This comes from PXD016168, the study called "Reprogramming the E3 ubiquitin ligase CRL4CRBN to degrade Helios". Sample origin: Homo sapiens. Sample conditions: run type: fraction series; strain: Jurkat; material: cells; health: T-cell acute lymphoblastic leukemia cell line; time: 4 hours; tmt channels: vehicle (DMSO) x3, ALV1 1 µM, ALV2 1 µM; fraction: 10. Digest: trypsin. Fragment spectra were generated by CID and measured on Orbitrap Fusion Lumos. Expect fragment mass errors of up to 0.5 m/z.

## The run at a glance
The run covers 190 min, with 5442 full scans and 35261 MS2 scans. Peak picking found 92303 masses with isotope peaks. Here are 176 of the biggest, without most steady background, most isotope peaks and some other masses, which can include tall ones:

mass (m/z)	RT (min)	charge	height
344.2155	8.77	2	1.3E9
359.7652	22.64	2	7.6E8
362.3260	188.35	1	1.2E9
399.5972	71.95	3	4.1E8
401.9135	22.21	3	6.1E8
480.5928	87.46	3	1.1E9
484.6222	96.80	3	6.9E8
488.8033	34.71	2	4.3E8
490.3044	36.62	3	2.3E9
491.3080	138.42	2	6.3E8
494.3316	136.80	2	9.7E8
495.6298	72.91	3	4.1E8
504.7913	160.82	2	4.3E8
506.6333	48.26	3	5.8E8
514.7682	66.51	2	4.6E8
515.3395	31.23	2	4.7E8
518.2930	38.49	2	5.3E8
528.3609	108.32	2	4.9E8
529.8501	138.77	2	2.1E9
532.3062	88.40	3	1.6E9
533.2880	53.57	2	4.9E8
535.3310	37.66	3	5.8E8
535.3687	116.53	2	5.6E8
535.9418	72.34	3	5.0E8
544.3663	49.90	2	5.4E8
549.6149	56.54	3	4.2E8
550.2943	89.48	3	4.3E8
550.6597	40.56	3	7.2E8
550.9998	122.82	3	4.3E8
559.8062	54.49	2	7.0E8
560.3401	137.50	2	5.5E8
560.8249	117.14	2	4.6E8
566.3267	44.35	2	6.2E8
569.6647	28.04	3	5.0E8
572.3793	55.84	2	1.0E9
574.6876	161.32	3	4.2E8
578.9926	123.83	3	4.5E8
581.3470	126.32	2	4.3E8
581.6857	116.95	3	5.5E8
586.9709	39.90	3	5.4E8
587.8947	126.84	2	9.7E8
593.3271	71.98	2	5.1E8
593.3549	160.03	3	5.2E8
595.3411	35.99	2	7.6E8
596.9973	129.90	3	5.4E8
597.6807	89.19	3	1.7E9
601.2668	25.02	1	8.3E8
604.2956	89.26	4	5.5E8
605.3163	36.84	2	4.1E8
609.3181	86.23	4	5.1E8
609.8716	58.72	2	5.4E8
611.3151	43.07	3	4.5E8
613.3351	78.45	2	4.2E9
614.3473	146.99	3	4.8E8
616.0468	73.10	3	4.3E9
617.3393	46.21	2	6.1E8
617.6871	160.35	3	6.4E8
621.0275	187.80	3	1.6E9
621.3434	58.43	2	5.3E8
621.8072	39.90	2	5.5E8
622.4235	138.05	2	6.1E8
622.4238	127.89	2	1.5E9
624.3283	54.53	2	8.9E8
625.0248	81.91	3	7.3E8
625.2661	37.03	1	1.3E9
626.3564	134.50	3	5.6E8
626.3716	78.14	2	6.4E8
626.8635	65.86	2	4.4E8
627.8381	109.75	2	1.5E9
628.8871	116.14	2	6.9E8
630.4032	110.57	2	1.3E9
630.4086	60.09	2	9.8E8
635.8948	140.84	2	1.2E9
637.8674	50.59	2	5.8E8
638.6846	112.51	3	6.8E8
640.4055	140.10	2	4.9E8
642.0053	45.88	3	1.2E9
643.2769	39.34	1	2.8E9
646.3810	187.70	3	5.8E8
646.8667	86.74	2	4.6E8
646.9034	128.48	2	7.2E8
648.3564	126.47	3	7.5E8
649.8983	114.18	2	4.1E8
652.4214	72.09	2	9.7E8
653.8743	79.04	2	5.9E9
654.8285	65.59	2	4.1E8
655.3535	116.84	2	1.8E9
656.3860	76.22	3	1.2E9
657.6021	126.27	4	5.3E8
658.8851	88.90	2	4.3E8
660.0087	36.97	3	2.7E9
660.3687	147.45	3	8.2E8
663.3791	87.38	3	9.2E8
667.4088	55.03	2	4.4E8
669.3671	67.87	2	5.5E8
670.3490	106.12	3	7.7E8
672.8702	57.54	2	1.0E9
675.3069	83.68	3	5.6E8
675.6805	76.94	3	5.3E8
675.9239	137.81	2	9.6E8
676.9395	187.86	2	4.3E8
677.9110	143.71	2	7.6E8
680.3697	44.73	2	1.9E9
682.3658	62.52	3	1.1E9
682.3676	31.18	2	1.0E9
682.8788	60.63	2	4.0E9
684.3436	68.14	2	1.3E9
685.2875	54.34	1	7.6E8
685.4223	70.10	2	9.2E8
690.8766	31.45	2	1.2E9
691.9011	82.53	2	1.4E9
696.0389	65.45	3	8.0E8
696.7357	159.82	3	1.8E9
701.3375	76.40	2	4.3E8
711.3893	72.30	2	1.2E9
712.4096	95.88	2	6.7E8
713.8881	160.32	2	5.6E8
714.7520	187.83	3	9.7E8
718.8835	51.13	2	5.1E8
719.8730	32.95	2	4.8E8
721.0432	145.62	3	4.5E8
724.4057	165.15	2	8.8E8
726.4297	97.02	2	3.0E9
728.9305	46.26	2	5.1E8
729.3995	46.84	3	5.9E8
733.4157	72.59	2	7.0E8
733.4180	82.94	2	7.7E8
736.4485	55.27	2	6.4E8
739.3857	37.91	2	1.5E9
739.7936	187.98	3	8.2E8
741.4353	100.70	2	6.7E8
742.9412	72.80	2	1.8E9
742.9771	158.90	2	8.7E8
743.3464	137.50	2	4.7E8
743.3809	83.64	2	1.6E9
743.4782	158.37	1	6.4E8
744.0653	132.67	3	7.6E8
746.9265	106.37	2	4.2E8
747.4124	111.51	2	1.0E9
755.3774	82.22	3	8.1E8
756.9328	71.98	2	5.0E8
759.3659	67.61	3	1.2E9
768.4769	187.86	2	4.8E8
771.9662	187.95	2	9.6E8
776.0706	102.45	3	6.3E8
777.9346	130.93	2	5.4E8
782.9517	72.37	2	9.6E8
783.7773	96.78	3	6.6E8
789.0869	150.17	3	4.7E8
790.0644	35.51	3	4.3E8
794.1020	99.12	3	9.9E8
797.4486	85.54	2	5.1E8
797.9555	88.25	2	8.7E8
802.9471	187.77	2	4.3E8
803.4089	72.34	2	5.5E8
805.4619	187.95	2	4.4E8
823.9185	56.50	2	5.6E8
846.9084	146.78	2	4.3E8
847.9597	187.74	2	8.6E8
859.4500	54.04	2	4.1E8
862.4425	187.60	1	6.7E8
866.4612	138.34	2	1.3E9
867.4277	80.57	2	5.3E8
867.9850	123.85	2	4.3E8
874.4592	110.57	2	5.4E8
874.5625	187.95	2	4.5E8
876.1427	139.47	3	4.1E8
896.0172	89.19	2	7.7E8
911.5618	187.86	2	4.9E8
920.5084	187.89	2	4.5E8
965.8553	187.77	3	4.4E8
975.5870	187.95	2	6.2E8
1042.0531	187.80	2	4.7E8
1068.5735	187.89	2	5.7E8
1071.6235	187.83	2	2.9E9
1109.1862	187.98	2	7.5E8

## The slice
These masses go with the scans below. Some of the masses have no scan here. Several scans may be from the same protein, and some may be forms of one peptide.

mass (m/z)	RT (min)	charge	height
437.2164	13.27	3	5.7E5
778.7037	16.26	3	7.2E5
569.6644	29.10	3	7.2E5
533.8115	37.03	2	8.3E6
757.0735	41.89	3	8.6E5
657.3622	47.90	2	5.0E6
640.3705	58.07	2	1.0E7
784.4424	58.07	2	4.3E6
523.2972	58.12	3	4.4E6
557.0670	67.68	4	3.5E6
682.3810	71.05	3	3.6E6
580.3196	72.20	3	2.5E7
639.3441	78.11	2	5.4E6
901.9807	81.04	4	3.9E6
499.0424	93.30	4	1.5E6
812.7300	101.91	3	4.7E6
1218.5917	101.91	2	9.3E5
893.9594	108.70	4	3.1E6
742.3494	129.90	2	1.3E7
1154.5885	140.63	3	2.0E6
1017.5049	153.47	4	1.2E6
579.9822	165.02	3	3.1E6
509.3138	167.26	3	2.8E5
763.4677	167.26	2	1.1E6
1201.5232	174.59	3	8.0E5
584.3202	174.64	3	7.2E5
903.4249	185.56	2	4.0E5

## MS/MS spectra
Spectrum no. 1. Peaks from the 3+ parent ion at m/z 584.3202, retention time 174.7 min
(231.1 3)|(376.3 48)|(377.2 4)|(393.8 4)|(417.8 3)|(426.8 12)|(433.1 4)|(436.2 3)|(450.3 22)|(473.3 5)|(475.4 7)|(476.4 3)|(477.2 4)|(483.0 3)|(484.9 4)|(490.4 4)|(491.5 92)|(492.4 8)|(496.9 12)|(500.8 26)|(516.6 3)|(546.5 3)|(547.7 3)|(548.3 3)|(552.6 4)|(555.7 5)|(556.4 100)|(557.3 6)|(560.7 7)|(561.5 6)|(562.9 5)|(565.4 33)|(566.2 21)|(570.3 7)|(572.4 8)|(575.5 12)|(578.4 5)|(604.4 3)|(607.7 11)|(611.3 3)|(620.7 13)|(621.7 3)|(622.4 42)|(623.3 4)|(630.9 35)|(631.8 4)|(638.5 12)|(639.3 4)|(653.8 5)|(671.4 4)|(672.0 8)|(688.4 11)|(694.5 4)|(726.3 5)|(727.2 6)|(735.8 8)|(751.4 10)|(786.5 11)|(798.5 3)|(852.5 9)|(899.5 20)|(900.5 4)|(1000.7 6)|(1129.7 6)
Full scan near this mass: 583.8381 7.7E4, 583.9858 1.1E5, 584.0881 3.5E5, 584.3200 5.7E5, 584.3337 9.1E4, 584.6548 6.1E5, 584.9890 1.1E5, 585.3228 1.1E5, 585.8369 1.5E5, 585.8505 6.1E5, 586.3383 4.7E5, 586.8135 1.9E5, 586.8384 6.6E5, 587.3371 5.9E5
Best match: [TMT6plex]-WIQEITEMDK[TMT6plex]
ID confidence: 99%
Also possible: none found
Fragment assignments:
376.3	y1
491.5	y2
622.4	y3
751.4	y4
852.5	y5
426.8	y5 2+
547.7	y7 2+
786.5	b4
899.5	b5
450.3	b5 2+
1000.7	b6
500.8	b6 2+
1129.7	b7
565.4	b7 2+
630.9	b8 2+
688.4	b9 2+
473.3	y2-H2O
604.4	y3-H2O
556.4	b7-H2O 2+
377.2	y1 iso1
492.4	y2 iso1
623.3	y3 iso1
900.5	b5 iso1

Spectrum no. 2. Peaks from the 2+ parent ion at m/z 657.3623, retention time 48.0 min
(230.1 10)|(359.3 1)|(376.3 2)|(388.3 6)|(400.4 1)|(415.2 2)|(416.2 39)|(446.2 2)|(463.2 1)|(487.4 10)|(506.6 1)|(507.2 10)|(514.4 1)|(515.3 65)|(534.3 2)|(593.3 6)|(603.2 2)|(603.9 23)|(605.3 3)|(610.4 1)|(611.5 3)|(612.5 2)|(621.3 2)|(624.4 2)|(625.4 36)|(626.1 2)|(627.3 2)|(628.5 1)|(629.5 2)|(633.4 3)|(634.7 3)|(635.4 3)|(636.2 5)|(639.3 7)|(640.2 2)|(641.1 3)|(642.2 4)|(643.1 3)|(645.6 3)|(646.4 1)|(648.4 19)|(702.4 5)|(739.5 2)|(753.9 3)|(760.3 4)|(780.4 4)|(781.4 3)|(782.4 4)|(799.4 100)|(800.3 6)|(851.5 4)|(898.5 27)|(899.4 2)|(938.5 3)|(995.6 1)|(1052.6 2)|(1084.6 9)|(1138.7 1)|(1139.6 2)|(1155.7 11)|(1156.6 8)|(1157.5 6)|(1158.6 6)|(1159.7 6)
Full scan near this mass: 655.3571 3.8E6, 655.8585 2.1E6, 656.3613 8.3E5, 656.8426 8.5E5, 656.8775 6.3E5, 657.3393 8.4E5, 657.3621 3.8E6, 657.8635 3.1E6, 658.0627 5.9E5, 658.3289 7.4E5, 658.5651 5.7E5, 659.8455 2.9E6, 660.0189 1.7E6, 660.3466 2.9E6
Best match: [TMT6plex]-WVPPAASGGSR
ID confidence: 99%
Also possible: none found
Fragment assignments:
376.3	y4
605.3	y7
702.4	y8
799.4	y9
898.5	y10
416.2	b1
515.3	b2
780.4	b5
851.5	b6
938.5	b7
995.6	b8
1052.6	b9
1139.6	b10
782.4	y9-NH3
388.3	a1
487.4	a2
648.4	p-H2O 2+
800.3	y9 iso1
899.4	y10 iso1

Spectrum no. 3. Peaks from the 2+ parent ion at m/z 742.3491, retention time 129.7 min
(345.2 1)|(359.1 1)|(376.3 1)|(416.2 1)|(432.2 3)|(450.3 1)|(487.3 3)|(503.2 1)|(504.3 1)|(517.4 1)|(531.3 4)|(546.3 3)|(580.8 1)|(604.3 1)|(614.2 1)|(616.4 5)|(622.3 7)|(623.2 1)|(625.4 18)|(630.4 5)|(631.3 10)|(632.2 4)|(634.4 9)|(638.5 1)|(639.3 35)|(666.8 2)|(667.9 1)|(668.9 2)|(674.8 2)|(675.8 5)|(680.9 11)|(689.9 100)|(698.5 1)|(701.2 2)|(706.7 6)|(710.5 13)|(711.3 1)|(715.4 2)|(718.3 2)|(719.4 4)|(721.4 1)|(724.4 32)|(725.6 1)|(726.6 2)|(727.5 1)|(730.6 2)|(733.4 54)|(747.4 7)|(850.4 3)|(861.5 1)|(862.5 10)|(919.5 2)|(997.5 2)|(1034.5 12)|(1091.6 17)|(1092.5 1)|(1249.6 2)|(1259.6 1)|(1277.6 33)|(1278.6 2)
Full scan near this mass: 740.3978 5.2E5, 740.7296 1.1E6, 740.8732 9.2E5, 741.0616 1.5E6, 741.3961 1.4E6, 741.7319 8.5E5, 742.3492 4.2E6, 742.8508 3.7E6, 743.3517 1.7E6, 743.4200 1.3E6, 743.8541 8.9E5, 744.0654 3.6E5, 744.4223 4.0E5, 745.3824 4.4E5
Best match: [TMT6plex]-EQFLDGDGWTS
ID confidence: 99%
Also possible: none found
Fragment assignments:
450.3	y4
622.3	y6
850.4	y8
487.3	b2
634.4	b3
747.4	b4
862.5	b5
919.5	b6
1034.5	b7
1091.6	b8
1277.6	b9
432.2	y4-H2O
616.4	b3-H2O
1249.6	a9
733.4	p-H2O 2+
623.2	y6 iso1
1092.5	b8 iso1
1278.6	b9 iso1

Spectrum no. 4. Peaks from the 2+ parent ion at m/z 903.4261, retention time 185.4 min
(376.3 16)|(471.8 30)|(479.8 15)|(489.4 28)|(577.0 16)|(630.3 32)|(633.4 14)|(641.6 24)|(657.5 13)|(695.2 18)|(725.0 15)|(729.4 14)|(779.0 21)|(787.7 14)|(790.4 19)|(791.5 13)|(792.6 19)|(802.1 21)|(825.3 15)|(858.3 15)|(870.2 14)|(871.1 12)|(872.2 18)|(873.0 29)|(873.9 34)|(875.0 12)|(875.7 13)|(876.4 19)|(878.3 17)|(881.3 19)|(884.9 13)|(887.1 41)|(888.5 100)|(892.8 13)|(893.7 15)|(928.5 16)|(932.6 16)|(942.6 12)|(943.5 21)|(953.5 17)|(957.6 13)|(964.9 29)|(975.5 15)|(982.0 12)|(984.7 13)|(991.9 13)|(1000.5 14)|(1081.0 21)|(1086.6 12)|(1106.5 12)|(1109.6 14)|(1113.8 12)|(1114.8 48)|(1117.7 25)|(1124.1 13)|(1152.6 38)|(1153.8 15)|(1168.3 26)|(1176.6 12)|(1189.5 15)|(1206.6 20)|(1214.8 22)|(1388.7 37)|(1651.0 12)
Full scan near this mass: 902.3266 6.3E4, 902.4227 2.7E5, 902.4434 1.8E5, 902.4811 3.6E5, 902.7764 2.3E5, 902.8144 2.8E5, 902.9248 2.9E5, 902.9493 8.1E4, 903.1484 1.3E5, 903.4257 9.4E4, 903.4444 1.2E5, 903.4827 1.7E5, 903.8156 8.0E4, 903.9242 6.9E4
Best match: none found

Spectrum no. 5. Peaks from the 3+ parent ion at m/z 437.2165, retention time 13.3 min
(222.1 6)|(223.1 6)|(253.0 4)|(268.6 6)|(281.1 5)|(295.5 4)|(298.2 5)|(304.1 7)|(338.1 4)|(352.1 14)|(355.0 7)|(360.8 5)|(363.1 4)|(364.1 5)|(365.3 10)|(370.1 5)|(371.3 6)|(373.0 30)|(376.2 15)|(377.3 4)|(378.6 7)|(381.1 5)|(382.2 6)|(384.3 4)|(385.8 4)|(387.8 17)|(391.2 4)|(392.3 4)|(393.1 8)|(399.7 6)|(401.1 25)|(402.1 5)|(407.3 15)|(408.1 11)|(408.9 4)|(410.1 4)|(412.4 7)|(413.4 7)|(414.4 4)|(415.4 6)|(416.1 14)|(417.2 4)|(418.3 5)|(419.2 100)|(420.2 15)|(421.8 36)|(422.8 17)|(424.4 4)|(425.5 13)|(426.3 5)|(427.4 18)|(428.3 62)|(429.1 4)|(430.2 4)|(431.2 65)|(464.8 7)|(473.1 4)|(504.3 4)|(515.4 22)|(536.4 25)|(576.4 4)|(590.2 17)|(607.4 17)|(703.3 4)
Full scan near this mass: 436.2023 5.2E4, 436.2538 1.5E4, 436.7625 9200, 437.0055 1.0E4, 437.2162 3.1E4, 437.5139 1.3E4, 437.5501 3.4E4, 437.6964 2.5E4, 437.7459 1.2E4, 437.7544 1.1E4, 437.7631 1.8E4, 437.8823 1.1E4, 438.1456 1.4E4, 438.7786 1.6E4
Best match: [Acetyl]-MASEELAC[Carbamidomethyl]K[TMT6plex]
ID confidence: 95%
Also possible: none found
Fragment assignments:
376.2	y1
536.4	y2
607.4	y3
425.5	y5 2+
590.2	b5
703.3	b6
387.8	b7 2+
431.2	p-H2O 3+
377.3	y1 iso1

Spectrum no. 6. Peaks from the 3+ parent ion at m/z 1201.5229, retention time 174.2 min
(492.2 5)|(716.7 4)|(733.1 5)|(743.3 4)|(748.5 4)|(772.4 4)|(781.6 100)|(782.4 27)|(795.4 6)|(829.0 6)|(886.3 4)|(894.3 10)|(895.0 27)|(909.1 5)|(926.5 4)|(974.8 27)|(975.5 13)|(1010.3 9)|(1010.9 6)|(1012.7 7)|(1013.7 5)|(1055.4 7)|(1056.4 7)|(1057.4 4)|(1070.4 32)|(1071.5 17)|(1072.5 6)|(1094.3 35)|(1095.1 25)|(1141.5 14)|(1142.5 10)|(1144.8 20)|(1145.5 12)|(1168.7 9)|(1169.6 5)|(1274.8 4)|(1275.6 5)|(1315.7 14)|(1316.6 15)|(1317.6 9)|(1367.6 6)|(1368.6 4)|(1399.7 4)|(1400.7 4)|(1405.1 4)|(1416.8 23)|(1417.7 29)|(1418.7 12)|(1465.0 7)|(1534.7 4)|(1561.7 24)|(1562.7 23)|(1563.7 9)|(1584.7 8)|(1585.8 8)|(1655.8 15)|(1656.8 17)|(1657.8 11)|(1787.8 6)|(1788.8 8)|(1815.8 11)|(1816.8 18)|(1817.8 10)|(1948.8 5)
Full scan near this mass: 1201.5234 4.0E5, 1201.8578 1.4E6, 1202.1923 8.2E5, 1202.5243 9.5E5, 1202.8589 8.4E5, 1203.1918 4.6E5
Best match: [TMT6plex]-C[Carbamidomethyl]EYLMELM[Oxidation]TPAAC[Carbamidomethyl]PEPPPEAPTEDDHDEL
ID confidence: 75%
Also possible: [TMT6plex]-C[Carbamidomethyl]EYLM[Oxidation]ELMTPAAC[Carbamidomethyl]PEPPPEAPTEDDHDEL (20%)
Localization is not certain.
Fragment assignments (first sequence):
743.3	y6
1070.4	y9
1141.5	y10
1367.6	y12
1561.7	y14
781.6	y14 2+
1787.8	y16
894.3	y16 2+
974.8	y17 2+
1010.3	y18 2+
1094.3	y20 2+
1144.8	y21 2+
1274.8	y23 2+
795.4	b4
926.5	b5
1055.4	b6
1168.7	b7
1315.7	b8
1416.8	b9
1584.7	b11
1655.8	b12
1815.8	b13
772.4	y14-H2O 2+
1071.5	y9 iso1
1142.5	y10 iso1
1169.6	b7 iso1
1368.6	y12 iso1
1562.7	y14 iso1
1585.8	b11 iso1
1656.8	b12 iso1

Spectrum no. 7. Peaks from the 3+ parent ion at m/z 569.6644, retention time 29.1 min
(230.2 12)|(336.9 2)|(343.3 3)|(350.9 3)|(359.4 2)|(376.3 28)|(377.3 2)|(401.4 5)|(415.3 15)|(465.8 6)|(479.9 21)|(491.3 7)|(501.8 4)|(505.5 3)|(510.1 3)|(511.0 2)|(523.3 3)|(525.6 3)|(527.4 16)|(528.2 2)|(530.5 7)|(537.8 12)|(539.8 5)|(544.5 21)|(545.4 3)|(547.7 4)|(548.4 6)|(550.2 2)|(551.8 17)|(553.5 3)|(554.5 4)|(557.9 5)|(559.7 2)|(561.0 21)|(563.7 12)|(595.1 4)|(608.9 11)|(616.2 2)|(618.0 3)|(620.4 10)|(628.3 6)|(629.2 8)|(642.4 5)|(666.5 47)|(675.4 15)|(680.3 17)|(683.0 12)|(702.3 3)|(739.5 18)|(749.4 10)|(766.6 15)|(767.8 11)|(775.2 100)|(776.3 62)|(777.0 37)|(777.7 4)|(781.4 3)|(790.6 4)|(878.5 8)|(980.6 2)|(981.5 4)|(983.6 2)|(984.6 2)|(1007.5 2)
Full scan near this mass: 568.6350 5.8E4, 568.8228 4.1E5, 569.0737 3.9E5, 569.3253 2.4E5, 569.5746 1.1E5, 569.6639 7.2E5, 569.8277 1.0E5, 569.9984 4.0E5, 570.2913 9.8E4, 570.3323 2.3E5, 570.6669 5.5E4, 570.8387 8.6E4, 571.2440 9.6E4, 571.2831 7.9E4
Best match: [TMT6plex]-LK[TMT6plex]EEEEDK[TMT6plex]
ID confidence: 99%
Also possible: none found
Fragment assignments:
376.3	y1
491.3	y2
620.4	y3
749.4	y4
878.5	y5
1007.5	y6
683.0	y7 2+
343.3	b1
415.3	b3 2+
479.9	b4 2+
544.5	b5 2+
608.9	b6 2+
666.5	b7 2+
563.7	p-H2O 3+
377.3	y1 iso1

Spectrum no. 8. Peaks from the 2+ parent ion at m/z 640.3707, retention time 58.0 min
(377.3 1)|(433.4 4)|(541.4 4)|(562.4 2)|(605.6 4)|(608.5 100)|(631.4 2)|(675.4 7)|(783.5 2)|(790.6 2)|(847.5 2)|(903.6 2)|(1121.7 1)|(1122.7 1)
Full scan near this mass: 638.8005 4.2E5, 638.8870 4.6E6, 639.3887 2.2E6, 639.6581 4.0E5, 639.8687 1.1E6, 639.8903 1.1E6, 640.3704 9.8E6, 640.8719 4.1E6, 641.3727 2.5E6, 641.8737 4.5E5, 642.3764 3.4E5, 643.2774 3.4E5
Best match: [TMT6plex]-M[Oxidation]IDIEGK[TMT6plex]
ID confidence: 90%
Also possible: none found
Fragment assignments:
433.4	y2
562.4	y3
675.4	y4
790.6	y5
903.6	y6
377.3	b1
847.5	b5
631.4	p-H2O 2+

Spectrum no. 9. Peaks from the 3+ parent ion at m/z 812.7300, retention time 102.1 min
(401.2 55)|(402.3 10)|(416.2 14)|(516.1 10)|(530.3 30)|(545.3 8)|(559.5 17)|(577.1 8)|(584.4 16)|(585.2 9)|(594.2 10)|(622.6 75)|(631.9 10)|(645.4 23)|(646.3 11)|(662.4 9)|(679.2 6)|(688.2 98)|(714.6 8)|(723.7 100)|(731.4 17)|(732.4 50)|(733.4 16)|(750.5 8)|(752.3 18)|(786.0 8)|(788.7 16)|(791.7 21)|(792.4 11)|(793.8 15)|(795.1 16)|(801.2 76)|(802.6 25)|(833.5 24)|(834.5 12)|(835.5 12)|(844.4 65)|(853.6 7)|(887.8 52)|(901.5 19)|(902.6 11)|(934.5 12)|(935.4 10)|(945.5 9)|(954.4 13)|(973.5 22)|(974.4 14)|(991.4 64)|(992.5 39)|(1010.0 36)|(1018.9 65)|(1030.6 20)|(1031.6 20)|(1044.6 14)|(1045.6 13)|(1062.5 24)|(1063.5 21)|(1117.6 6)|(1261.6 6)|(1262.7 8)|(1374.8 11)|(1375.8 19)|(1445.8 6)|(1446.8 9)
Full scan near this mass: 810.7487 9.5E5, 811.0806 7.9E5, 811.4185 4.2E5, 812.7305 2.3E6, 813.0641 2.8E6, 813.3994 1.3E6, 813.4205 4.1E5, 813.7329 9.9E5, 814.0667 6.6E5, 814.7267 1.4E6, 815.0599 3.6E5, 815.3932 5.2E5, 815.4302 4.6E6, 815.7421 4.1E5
Best match: [TMT6plex]-ADPAFGLESSGIAGTTSDEPER
ID confidence: 99%
Also possible: none found
Fragment assignments:
401.2	y3
530.3	y4
645.4	y5
732.4	y6
833.5	y7
934.5	y8
991.4	y9
1062.5	y10
853.6	y17 2+
416.2	b2
584.4	b4
731.4	b5
901.5	b7
1030.6	b8
1117.6	b9
1261.6	b11
1374.8	b12
688.2	b12 2+
1445.8	b13
723.7	b13 2+
752.3	b14 2+
802.6	b15 2+
1018.9	b19 2+
973.5	y9-H2O
1044.6	y10-H2O
622.6	b11-H2O 2+
714.6	b13-H2O 2+
887.8	b17-H2O 2+
402.3	y3 iso1
646.3	y5 iso1
733.4	y6 iso1
834.5	y7 iso1
902.6	b7 iso1
992.5	y9 iso1

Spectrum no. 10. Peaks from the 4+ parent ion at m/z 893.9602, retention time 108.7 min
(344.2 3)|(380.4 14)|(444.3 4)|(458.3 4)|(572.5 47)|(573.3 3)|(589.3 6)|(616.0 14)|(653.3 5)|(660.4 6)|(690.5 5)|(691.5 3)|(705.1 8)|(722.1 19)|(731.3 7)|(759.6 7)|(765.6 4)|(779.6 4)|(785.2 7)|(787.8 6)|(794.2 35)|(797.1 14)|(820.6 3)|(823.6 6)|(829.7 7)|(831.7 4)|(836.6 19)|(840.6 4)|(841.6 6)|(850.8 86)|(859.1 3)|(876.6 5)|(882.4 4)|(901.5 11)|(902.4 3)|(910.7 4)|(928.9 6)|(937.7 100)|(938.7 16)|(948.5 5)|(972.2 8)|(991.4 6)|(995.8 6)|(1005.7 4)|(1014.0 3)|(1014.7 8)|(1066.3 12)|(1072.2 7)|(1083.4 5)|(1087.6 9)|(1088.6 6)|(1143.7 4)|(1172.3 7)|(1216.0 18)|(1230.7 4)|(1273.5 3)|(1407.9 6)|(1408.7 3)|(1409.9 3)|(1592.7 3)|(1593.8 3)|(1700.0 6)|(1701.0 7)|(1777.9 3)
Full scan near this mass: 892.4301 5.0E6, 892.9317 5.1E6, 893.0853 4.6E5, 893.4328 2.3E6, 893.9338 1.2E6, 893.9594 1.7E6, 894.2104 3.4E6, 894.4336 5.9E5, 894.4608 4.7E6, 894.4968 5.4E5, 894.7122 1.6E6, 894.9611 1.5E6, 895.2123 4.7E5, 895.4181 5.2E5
Best match: [TMT6plex]-K[TMT6plex]GDGVLDSPDSGLPPSPSPSHWGLAAGGGGGER
ID confidence: 99%
Also possible: none found
Fragment assignments:
589.3	y7
660.4	y8
731.3	y9
901.5	y11
1087.6	y12
705.1	y15 2+
1592.7	y17
797.1	y17 2+
840.6	y18 2+
937.7	y20 2+
1066.3	y23 2+
1172.3	y25 2+
1216.0	y26 2+
1407.9	y30 2+
759.6	b3
380.4	b3 2+
1143.7	b7
572.5	b7 2+
1230.7	b8
616.0	b8 2+
722.1	b10 2+
765.6	b11 2+
794.2	b12 2+
1700.0	b13
850.8	b13 2+
1014.7	b27 3+
344.2	y3-NH3
902.4	y11 iso1
1088.6	y12 iso1
1593.8	y17 iso1
1701.0	b13 iso1

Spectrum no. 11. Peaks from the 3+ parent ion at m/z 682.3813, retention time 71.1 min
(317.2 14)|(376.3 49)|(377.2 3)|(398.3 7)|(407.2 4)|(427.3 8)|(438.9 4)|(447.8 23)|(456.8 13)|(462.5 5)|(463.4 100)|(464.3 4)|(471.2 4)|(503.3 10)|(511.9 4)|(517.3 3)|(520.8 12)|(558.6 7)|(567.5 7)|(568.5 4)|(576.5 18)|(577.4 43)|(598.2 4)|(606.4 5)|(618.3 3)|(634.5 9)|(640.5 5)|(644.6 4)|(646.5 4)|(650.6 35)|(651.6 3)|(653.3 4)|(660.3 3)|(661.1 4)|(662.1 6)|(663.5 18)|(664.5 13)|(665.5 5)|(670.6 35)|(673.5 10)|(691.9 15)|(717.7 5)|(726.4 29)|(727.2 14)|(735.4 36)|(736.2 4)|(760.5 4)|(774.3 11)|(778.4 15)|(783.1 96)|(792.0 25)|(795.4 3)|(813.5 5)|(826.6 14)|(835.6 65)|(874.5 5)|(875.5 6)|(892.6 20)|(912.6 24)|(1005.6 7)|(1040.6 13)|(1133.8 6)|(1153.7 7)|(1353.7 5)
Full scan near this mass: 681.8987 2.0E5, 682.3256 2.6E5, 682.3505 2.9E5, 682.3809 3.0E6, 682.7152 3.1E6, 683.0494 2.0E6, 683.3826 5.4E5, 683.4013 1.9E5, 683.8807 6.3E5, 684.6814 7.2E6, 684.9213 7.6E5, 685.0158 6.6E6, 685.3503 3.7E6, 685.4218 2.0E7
Best match: [TMT6plex]-SPPSQSVQLNDSLSK[TMT6plex]
ID confidence: 99%
Also possible: none found
Fragment assignments:
376.3	y1
463.4	y2
576.5	y3
663.5	y4
778.4	y5
892.6	y6
1005.6	y7
503.3	y7 2+
1133.8	y8
567.5	y8 2+
317.2	b1
598.2	b4
726.4	b5
813.5	b6
912.6	b7
456.8	b7 2+
1040.6	b8
520.8	b8 2+
1153.7	b9
577.4	b9 2+
634.5	b10 2+
691.9	b11 2+
735.4	b12 2+
792.0	b13 2+
835.6	b14 2+
646.5	y4-NH3
760.5	y5-H2O
874.5	y6-H2O
875.5	y6-NH3
795.4	b6-H2O
447.8	b7-H2O 2+
511.9	b8-H2O 2+
783.1	b13-H2O 2+
826.6	b14-H2O 2+
377.2	y1 iso1
464.3	y2 iso1

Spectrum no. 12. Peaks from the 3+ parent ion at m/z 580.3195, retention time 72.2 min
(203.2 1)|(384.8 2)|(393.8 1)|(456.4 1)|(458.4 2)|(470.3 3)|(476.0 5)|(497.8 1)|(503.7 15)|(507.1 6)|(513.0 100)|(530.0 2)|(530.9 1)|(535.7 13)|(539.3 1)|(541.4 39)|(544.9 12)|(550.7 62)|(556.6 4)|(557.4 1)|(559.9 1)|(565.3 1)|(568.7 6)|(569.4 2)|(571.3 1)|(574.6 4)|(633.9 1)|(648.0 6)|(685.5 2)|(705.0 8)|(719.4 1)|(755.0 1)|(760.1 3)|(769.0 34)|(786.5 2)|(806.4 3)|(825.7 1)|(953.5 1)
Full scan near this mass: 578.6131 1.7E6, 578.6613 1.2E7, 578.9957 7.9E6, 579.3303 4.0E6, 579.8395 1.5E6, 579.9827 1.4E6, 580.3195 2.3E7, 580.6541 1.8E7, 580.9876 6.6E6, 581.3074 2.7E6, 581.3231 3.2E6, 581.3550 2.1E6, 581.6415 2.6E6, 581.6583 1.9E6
Best match: [TMT6plex]-LITQTFSHHNQLA
ID confidence: 99%
Also possible: none found
Fragment assignments:
719.4	y6
806.4	y7
648.0	b9 2+
705.0	b10 2+
769.0	b11 2+
513.0	b11 3+
550.7	b12 3+
760.1	b11-H2O 2+
544.9	b12-H2O 3+
574.6	p-H2O 3+

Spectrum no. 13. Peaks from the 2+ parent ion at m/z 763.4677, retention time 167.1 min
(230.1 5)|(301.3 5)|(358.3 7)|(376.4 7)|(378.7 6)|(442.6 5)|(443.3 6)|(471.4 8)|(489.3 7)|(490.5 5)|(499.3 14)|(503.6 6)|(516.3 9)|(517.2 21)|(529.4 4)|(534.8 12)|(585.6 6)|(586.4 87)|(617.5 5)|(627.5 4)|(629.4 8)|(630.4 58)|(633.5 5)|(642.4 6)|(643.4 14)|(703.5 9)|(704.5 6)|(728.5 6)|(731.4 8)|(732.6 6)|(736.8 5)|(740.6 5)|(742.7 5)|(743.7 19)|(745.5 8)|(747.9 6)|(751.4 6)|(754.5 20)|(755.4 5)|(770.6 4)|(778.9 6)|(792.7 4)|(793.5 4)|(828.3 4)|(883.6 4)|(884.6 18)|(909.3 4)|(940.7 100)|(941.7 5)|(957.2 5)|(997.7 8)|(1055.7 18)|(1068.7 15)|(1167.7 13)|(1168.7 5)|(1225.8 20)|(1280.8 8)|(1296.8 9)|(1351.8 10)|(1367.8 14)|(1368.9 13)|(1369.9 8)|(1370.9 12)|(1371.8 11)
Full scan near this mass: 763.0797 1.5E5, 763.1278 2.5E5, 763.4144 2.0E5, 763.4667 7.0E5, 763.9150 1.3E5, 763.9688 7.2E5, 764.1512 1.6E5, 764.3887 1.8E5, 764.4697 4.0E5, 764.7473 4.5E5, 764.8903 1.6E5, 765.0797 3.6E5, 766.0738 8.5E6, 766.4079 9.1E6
Best match: [TMT6plex]-AGLN[Deamidated]GLQLAVLAR
ID confidence: 99%
Also possible: none found
Fragment assignments:
529.4	y5
642.4	y6
770.6	y7
883.6	y8
940.7	y9
1055.7	y10
1225.8	y12
301.3	b1
358.3	b2
471.4	b3
586.4	b4
643.4	b5
884.6	b7
997.7	b8
1068.7	b9
1167.7	b10
1280.8	b11
1351.8	b12
443.3	a3
728.5	a6
754.5	p-H2O 2+
941.7	y9 iso1

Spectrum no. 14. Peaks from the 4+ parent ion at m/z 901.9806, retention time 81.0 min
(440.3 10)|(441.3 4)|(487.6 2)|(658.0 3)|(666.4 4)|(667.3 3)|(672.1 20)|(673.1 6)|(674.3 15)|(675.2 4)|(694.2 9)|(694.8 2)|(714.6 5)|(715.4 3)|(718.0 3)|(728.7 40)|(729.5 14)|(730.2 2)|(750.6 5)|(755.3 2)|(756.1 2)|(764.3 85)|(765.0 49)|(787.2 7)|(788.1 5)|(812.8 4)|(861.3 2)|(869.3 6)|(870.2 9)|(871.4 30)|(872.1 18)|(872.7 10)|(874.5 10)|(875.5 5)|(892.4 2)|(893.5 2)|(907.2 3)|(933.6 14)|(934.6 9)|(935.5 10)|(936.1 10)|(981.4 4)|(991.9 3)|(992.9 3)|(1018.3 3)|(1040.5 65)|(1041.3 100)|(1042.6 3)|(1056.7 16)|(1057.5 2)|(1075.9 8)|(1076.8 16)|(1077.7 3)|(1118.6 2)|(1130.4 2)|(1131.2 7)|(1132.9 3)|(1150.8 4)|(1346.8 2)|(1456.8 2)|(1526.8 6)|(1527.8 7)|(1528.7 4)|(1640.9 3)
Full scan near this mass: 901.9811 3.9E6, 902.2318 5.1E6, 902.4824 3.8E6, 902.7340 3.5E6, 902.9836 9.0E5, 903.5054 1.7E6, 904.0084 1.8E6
Best match: [TMT6plex]-REEAEESGPQLAPLGAPAPEPK[TMT6plex]PEPEPPAR
ID confidence: 90%
Also possible: none found
Fragment assignments:
440.3	y4
666.4	y6
892.4	y8
1346.8	y10
674.3	y10 2+
871.4	y14 2+
991.9	y17 2+
1040.5	y18 2+
694.2	y18 3+
1075.9	y19 2+
672.1	b10 2+
728.7	b11 2+
1526.8	b12
764.3	b12 2+
1130.4	b20 2+
874.5	y8-H2O
1042.6	b7-H2O
1056.7	b19-H2O 2+
441.3	y4 iso1
875.5	y8-H2O iso1

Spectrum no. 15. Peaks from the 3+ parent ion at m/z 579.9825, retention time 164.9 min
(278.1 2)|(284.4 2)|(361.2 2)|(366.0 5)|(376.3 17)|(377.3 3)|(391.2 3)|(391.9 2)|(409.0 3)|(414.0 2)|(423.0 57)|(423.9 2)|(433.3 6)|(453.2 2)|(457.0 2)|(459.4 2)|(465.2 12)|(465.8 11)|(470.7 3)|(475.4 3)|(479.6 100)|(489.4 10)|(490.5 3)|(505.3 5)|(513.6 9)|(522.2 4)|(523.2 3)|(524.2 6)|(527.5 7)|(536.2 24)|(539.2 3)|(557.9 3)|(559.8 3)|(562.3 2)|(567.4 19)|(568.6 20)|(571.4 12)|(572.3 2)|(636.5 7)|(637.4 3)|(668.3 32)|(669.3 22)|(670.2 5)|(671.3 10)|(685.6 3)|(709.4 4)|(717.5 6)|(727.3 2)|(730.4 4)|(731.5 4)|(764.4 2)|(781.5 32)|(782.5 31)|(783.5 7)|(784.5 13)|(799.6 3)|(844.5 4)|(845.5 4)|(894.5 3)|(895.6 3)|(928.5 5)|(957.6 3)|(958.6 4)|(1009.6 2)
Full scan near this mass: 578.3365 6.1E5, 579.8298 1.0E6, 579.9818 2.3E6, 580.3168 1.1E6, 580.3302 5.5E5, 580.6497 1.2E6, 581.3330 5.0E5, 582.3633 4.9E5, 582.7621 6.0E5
Best match: [TMT6plex]-HTVYNIITNFMR
ID confidence: 99%
Also possible: none found
Fragment assignments:
453.2	y3
668.3	y5
781.5	y6
391.2	y6 2+
894.5	y7
730.4	b4
844.5	b5
423.0	b5 2+
957.6	b6
479.6	b6 2+
536.2	b7 2+
567.4	y4 or b3

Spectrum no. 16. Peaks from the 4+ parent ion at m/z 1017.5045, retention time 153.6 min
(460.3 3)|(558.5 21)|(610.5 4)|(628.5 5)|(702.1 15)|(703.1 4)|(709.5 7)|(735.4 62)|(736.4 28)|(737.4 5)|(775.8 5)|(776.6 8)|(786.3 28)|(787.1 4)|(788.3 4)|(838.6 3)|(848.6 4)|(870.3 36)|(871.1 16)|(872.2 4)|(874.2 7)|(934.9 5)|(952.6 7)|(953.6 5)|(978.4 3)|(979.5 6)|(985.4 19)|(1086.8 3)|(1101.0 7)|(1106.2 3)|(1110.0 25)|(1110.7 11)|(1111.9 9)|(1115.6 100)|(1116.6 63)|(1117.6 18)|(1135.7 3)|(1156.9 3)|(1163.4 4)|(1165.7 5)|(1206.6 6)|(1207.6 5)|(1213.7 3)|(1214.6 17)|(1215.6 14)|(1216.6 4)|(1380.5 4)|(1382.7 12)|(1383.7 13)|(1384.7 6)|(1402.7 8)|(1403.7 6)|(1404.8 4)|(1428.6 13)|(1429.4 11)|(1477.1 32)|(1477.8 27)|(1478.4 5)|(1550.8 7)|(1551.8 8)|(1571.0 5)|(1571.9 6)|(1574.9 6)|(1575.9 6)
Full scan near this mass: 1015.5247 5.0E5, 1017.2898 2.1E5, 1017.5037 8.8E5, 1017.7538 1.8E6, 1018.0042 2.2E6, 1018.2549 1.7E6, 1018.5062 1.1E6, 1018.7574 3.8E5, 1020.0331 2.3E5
Best match: [TMT6plex]-DPPAVENYPPPPAPAPTDGSEPAPAPVADGDIPSQFTR
ID confidence: 90%
Also possible: none found
Fragment assignments:
735.4	y6
848.6	y7
1135.7	y10
1206.6	y11
1402.7	y13
702.1	y13 2+
1571.0	y15
786.3	y15 2+
870.3	y17 2+
1163.4	y23 2+
1428.6	y29 2+
1477.1	y30 2+
610.5	b4
709.5	b5
838.6	b6
952.6	b7
1115.6	b8
558.5	b8 2+
1574.9	b13
1213.7	b22 2+
736.4	y6 iso1
953.6	b7 iso1
1116.6	b8 iso1
1207.6	y11 iso1
1403.7	y13 iso1
1571.9	y15 iso1
1575.9	b13 iso1

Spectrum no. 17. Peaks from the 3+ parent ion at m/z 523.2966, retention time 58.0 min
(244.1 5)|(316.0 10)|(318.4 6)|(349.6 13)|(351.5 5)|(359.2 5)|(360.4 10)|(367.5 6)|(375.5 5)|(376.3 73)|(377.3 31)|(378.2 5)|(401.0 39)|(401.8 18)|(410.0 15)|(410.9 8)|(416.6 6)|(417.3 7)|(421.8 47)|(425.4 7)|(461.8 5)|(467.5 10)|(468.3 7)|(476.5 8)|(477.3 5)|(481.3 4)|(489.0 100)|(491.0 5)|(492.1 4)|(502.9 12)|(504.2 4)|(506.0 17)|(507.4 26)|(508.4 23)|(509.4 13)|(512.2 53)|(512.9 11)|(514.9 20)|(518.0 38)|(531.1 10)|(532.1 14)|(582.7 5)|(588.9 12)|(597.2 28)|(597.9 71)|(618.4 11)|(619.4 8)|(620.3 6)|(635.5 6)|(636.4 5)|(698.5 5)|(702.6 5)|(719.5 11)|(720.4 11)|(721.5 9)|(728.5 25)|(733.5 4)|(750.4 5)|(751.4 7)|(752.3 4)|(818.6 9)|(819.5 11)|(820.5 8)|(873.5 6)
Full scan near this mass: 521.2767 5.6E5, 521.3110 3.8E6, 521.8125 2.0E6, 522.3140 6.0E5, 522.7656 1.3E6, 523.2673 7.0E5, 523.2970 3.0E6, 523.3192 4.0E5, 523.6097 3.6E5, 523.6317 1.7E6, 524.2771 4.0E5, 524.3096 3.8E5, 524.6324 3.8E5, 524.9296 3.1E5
Best match: [TMT6plex]-SSTITVDQMK[TMT6plex]
ID confidence: 99%
Also possible: none found
Fragment assignments:
507.4	y2
635.5	y3
750.4	y4
425.4	y5 2+
618.4	b4
719.5	b5
360.4	b5 2+
818.6	b6
410.0	b6 2+
467.5	b7 2+
597.2	b9 2+
401.0	b6-H2O 2+
376.3	y1 or a2

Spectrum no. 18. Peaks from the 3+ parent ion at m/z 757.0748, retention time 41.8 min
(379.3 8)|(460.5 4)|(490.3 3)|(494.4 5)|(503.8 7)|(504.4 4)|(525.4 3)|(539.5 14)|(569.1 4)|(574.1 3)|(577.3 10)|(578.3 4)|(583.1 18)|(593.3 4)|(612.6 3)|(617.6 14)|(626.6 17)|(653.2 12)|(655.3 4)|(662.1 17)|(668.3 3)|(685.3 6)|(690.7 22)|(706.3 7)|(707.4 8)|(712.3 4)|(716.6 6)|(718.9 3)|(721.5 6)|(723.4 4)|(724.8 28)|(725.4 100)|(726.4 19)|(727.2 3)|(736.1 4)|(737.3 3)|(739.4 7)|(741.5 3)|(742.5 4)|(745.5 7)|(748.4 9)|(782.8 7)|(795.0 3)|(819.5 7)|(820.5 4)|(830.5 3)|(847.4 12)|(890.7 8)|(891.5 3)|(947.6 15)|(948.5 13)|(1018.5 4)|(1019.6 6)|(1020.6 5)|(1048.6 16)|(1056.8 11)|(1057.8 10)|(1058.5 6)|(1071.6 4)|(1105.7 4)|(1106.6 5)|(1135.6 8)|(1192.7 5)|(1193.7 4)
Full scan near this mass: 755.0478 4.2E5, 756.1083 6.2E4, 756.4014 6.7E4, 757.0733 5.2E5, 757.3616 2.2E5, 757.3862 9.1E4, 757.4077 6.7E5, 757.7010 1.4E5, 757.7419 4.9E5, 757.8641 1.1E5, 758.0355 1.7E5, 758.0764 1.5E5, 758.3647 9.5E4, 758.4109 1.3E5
Best match: [TMT6plex]-K[TMT6plex]ASSSSASSAGALESSLDR
ID confidence: 99%
Also possible: none found
Fragment assignments:
490.3	y4
577.3	y5
706.3	y6
819.5	y7
947.6	y9
1018.5	y10
1105.7	y11
1192.7	y12
745.5	b3
539.5	b7 2+
583.1	b8 2+
626.6	b9 2+
662.1	b10 2+
690.7	b11 2+
725.4	b12 2+
847.4	b14 2+
617.6	b9-H2O 2+
653.2	b10-H2O 2+
578.3	y5 iso1
820.5	y7 iso1
1193.7	y12 iso1

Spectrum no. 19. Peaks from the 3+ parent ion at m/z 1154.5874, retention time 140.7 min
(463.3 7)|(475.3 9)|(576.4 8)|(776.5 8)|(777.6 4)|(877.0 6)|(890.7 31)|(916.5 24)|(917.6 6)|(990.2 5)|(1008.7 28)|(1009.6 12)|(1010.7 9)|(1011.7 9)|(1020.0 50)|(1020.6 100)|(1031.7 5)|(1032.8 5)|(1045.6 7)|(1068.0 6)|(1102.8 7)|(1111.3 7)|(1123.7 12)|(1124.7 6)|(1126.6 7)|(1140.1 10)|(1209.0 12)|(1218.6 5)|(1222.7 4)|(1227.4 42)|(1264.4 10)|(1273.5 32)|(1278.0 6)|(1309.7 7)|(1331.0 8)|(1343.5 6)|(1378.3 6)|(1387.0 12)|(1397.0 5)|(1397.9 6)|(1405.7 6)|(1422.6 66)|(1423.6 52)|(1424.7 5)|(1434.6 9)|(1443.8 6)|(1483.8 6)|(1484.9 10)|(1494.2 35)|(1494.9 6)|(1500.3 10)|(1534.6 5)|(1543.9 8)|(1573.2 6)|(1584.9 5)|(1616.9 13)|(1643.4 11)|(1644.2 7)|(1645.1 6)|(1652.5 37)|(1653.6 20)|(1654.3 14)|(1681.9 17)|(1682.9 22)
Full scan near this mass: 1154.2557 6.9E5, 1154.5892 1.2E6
Best match: [TMT6plex]-SGTPTQDEMMDK[TMT6plex]PTSSSVDTMSLLSK[TMT6plex] isolated at M+1
ID confidence: 65%
Also possible: [TMT6plex]-SGTPTQ[Deamidated]DEMMDK[TMT6plex]PTSSSVDTMSLLSK[TMT6plex] (30%)
The 1 Da shift has two readings: isotope or deamidation.
Fragment assignments (first sequence):
463.3	y2
576.4	y3
776.5	y5
1008.7	y7
1123.7	y8
1222.7	y9
1309.7	y10
1483.8	y12
1584.9	y13
1681.9	y14
1020.0	y15 2+
1209.0	y18 2+
1273.5	y19 2+
1494.2	y23 2+
475.3	b3
916.5	b7
1045.6	b8
1422.6	b11
890.7	b12 2+
1227.4	b19 2+
1387.0	b22 2+
1484.9	y23-H2O 2+
1405.7	b11-NH3
1434.6	b23-H2O 2+ or b23-NH3 2+
777.6	y5 iso1
917.6	b7 iso1
1009.6	y7 iso1
1124.7	y8 iso1
1423.6	b11 iso1

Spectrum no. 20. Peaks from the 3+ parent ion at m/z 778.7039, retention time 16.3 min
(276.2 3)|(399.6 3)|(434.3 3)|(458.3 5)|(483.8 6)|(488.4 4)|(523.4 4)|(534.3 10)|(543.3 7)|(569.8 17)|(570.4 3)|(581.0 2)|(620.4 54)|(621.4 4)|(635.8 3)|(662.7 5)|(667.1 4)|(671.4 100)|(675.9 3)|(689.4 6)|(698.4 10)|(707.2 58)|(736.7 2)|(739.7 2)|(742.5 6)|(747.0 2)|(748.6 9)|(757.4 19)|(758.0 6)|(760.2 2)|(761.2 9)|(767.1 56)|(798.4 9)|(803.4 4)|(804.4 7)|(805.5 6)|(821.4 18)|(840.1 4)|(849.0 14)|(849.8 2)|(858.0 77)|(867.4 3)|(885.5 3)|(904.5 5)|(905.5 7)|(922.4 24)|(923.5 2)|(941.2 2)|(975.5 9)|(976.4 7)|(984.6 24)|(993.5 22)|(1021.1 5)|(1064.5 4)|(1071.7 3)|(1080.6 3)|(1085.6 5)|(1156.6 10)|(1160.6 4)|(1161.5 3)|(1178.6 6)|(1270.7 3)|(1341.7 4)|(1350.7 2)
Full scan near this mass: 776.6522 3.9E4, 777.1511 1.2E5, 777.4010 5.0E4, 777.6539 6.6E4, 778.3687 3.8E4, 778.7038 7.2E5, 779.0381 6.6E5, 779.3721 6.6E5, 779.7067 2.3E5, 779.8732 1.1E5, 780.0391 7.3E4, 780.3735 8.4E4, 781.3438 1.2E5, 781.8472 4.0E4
Best match: [TMT6plex]-NNPNESVTANAATNSPSC[Carbamidomethyl]TR
ID confidence: 99%
Also possible: none found
Fragment assignments:
276.2	y2
523.4	y4
620.4	y5
821.4	y7
922.4	y8
993.5	y9
1064.5	y10
1178.6	y11
1350.7	y13
675.9	y13 2+
458.3	b2
798.4	b5
885.5	b6
984.6	b7
1085.6	b8
1156.6	b9
1270.7	b10
635.8	b10 2+
1341.7	b11
671.4	b11 2+
707.2	b12 2+
757.4	b13 2+
858.0	b15 2+
1080.6	b19 2+
689.4	y6-H2O
803.4	y7-H2O
804.4	y7-NH3
904.5	y8-H2O
905.5	y8-NH3
975.5	y9-H2O
1160.6	y11-H2O
867.4	b6-H2O
748.6	b13-H2O 2+
849.0	b15-H2O 2+
621.4	y5 iso1
923.5	y8 iso1

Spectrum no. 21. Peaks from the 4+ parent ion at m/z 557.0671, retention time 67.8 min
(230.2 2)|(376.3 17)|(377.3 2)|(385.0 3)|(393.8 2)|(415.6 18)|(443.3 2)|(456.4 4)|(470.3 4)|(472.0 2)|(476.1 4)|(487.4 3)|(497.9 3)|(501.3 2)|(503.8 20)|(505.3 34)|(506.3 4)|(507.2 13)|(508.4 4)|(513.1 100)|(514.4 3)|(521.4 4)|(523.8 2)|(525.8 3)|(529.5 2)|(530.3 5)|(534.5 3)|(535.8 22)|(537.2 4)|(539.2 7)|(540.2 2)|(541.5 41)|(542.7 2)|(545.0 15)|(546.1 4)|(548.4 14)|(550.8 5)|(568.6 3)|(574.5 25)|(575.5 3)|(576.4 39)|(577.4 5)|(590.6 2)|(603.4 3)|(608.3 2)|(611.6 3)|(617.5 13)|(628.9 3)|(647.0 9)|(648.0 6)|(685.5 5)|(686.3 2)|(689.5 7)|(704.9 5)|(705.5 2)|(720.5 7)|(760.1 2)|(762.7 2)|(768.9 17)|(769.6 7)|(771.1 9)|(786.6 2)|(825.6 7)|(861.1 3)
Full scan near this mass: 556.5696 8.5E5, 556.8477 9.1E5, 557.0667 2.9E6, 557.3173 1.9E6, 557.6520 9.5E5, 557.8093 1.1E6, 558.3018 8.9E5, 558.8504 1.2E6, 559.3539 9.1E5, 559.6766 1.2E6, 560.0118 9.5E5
Best match: [TMT6plex]-LITQTFSHHNQLAQ[Deamidated]K[TMT6plex]
ID confidence: 99%
Also possible: none found
Fragment assignments:
376.3	y1
505.3	y2
576.4	y3
689.5	y4
603.4	y8 2+
647.0	y9 2+
720.5	y10 2+
771.1	y11 2+
456.4	b2
685.5	b4
786.6	b5
768.9	b11 2+
513.1	b11 3+
574.5	b13 3+
617.5	b14 3+
529.5	a3
377.3	y1 iso1
506.3	y2 iso1
577.4	y3 iso1

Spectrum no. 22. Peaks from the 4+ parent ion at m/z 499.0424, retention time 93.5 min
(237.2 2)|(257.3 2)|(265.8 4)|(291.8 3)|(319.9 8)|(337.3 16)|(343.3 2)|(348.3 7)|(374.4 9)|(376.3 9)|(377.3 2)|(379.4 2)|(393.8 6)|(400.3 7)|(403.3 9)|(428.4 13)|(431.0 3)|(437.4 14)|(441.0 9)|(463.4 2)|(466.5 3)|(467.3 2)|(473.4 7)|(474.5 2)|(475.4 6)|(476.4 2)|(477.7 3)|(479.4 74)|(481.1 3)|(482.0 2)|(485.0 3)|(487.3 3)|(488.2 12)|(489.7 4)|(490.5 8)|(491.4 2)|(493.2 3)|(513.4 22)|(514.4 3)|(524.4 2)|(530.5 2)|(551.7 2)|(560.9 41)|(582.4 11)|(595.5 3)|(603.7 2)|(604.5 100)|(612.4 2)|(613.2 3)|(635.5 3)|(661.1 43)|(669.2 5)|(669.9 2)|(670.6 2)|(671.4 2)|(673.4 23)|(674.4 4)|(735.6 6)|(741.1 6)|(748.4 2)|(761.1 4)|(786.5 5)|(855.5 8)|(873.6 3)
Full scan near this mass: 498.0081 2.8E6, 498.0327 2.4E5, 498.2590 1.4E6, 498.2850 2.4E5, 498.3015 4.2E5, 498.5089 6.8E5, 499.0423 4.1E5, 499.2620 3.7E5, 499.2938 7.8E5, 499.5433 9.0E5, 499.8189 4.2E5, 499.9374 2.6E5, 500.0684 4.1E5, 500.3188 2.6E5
Best match: [TMT6plex]-GLIC[Carbamidomethyl]ISYPLHHPK[TMT6plex]
ID confidence: 99%
Also possible: none found
Fragment assignments:
376.3	y1
473.4	y2
479.4	y6 2+
560.9	y7 2+
604.5	y8 2+
403.3	y8 3+
661.1	y9 2+
441.0	y9 3+
741.1	y10 2+
400.3	b2
513.4	b3
673.4	b4
337.3	b4 2+
786.5	b5
873.6	b6
437.4	b6 2+
761.1	b11 2+
855.5	b6-H2O
428.4	b6-H2O 2+
374.4	y4 2+ or y7 3+
377.3	y1 iso1
474.5	y2 iso1
514.4	b3 iso1
674.4	b4 iso1

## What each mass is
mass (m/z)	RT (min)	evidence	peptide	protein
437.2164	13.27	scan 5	[Acetyl]-MASEELAC[Carbamidomethyl]K[TMT6plex]	EFHD1
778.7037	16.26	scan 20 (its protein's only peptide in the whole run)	[TMT6plex]-NNPNESVTANAATNSPSC[Carbamidomethyl]TR	SECISBP2 (rests on one peptide)
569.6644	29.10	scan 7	[TMT6plex]-LK[TMT6plex]EEEEDK[TMT6plex]	CALR
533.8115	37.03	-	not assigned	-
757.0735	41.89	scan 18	[TMT6plex]-K[TMT6plex]ASSSSASSAGALESSLDR	RPRD2
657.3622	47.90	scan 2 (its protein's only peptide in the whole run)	[TMT6plex]-WVPPAASGGSR	RAD51AP1 (rests on one peptide)
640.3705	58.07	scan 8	[TMT6plex]-M[Oxidation]IDIEGK[TMT6plex]	GEMIN5
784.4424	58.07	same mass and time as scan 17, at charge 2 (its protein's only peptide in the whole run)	[TMT6plex]-SSTITVDQMK[TMT6plex]	PDCD4 (rests on one peptide)
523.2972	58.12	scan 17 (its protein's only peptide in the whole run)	[TMT6plex]-SSTITVDQMK[TMT6plex]	PDCD4 (rests on one peptide)
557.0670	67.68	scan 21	[TMT6plex]-LITQTFSHHNQLAQ[Deamidated]K[TMT6plex]	NUDC
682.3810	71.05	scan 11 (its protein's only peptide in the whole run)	[TMT6plex]-SPPSQSVQLNDSLSK[TMT6plex]	KIF18A (rests on one peptide)
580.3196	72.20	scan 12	[TMT6plex]-LITQTFSHHNQLA	NUDC
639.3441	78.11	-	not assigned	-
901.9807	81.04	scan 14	[TMT6plex]-REEAEESGPQLAPLGAPAPEPK[TMT6plex]PEPEPPAR	EFHD1
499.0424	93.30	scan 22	[TMT6plex]-GLIC[Carbamidomethyl]ISYPLHHPK[TMT6plex]	TEX30
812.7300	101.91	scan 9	[TMT6plex]-ADPAFGLESSGIAGTTSDEPER	SMARCC2
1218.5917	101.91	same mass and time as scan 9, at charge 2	[TMT6plex]-ADPAFGLESSGIAGTTSDEPER	SMARCC2
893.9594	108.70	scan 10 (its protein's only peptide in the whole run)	[TMT6plex]-K[TMT6plex]GDGVLDSPDSGLPPSPSPSHWGLAAGGGGGER	RFLNB (rests on one peptide)
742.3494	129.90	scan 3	[TMT6plex]-EQFLDGDGWTS	CALR
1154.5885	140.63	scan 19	[TMT6plex]-SGTPTQDEMMDK[TMT6plex]PTSSSVDTMSLLSK[TMT6plex] isolated at M+1 (uncertain)	RPRD2
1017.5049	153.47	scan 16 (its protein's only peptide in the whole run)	[TMT6plex]-DPPAVENYPPPPAPAPTDGSEPAPAPVADGDIPSQFTR	SAMD4B (rests on one peptide)
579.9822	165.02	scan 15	[TMT6plex]-HTVYNIITNFMR	MMS19
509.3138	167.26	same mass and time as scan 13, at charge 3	[TMT6plex]-AGLN[Deamidated]GLQLAVLAR	WRNIP1
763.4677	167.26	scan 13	[TMT6plex]-AGLN[Deamidated]GLQLAVLAR	WRNIP1
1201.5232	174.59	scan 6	[TMT6plex]-C[Carbamidomethyl]EYLMELM[Oxidation]TPAAC[Carbamidomethyl]PEPPPEAPTEDDHDEL (site uncertain)	PRKCSH
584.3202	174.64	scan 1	[TMT6plex]-WIQEITEMDK[TMT6plex]	TEX30
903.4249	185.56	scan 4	not assigned	-

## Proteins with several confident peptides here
- Scans 1 and 22: 2 peptides of Testis-expressed protein 30 (TEX30, Q5JUR7). These scans cover residues 126-138 and 215-224 of its 227 residues.
- Scans 3 and 7: 2 peptides of Calreticulin (CALR, P27797). These scans cover residues 25-35 and 367-374 of its 417 residues.
- Scans 5 and 14: 2 peptides of EF-hand domain-containing protein D1 (EFHD1, Q9BUP0). These scans cover residues 1-9 and 16-45 of its 239 residues.
- Scans 12 and 21: 2 peptides of Nuclear migration protein nudC (NUDC, Q9Y266). These scans cover residues 54-68 of its 331 residues.
- Scans 18 and 19: 2 peptides of Regulation of nuclear pre-mRNA domain-containing protein 2 (RPRD2, Q5VT52). These scans cover residues 11-29 and 730-755 of its 1461 residues.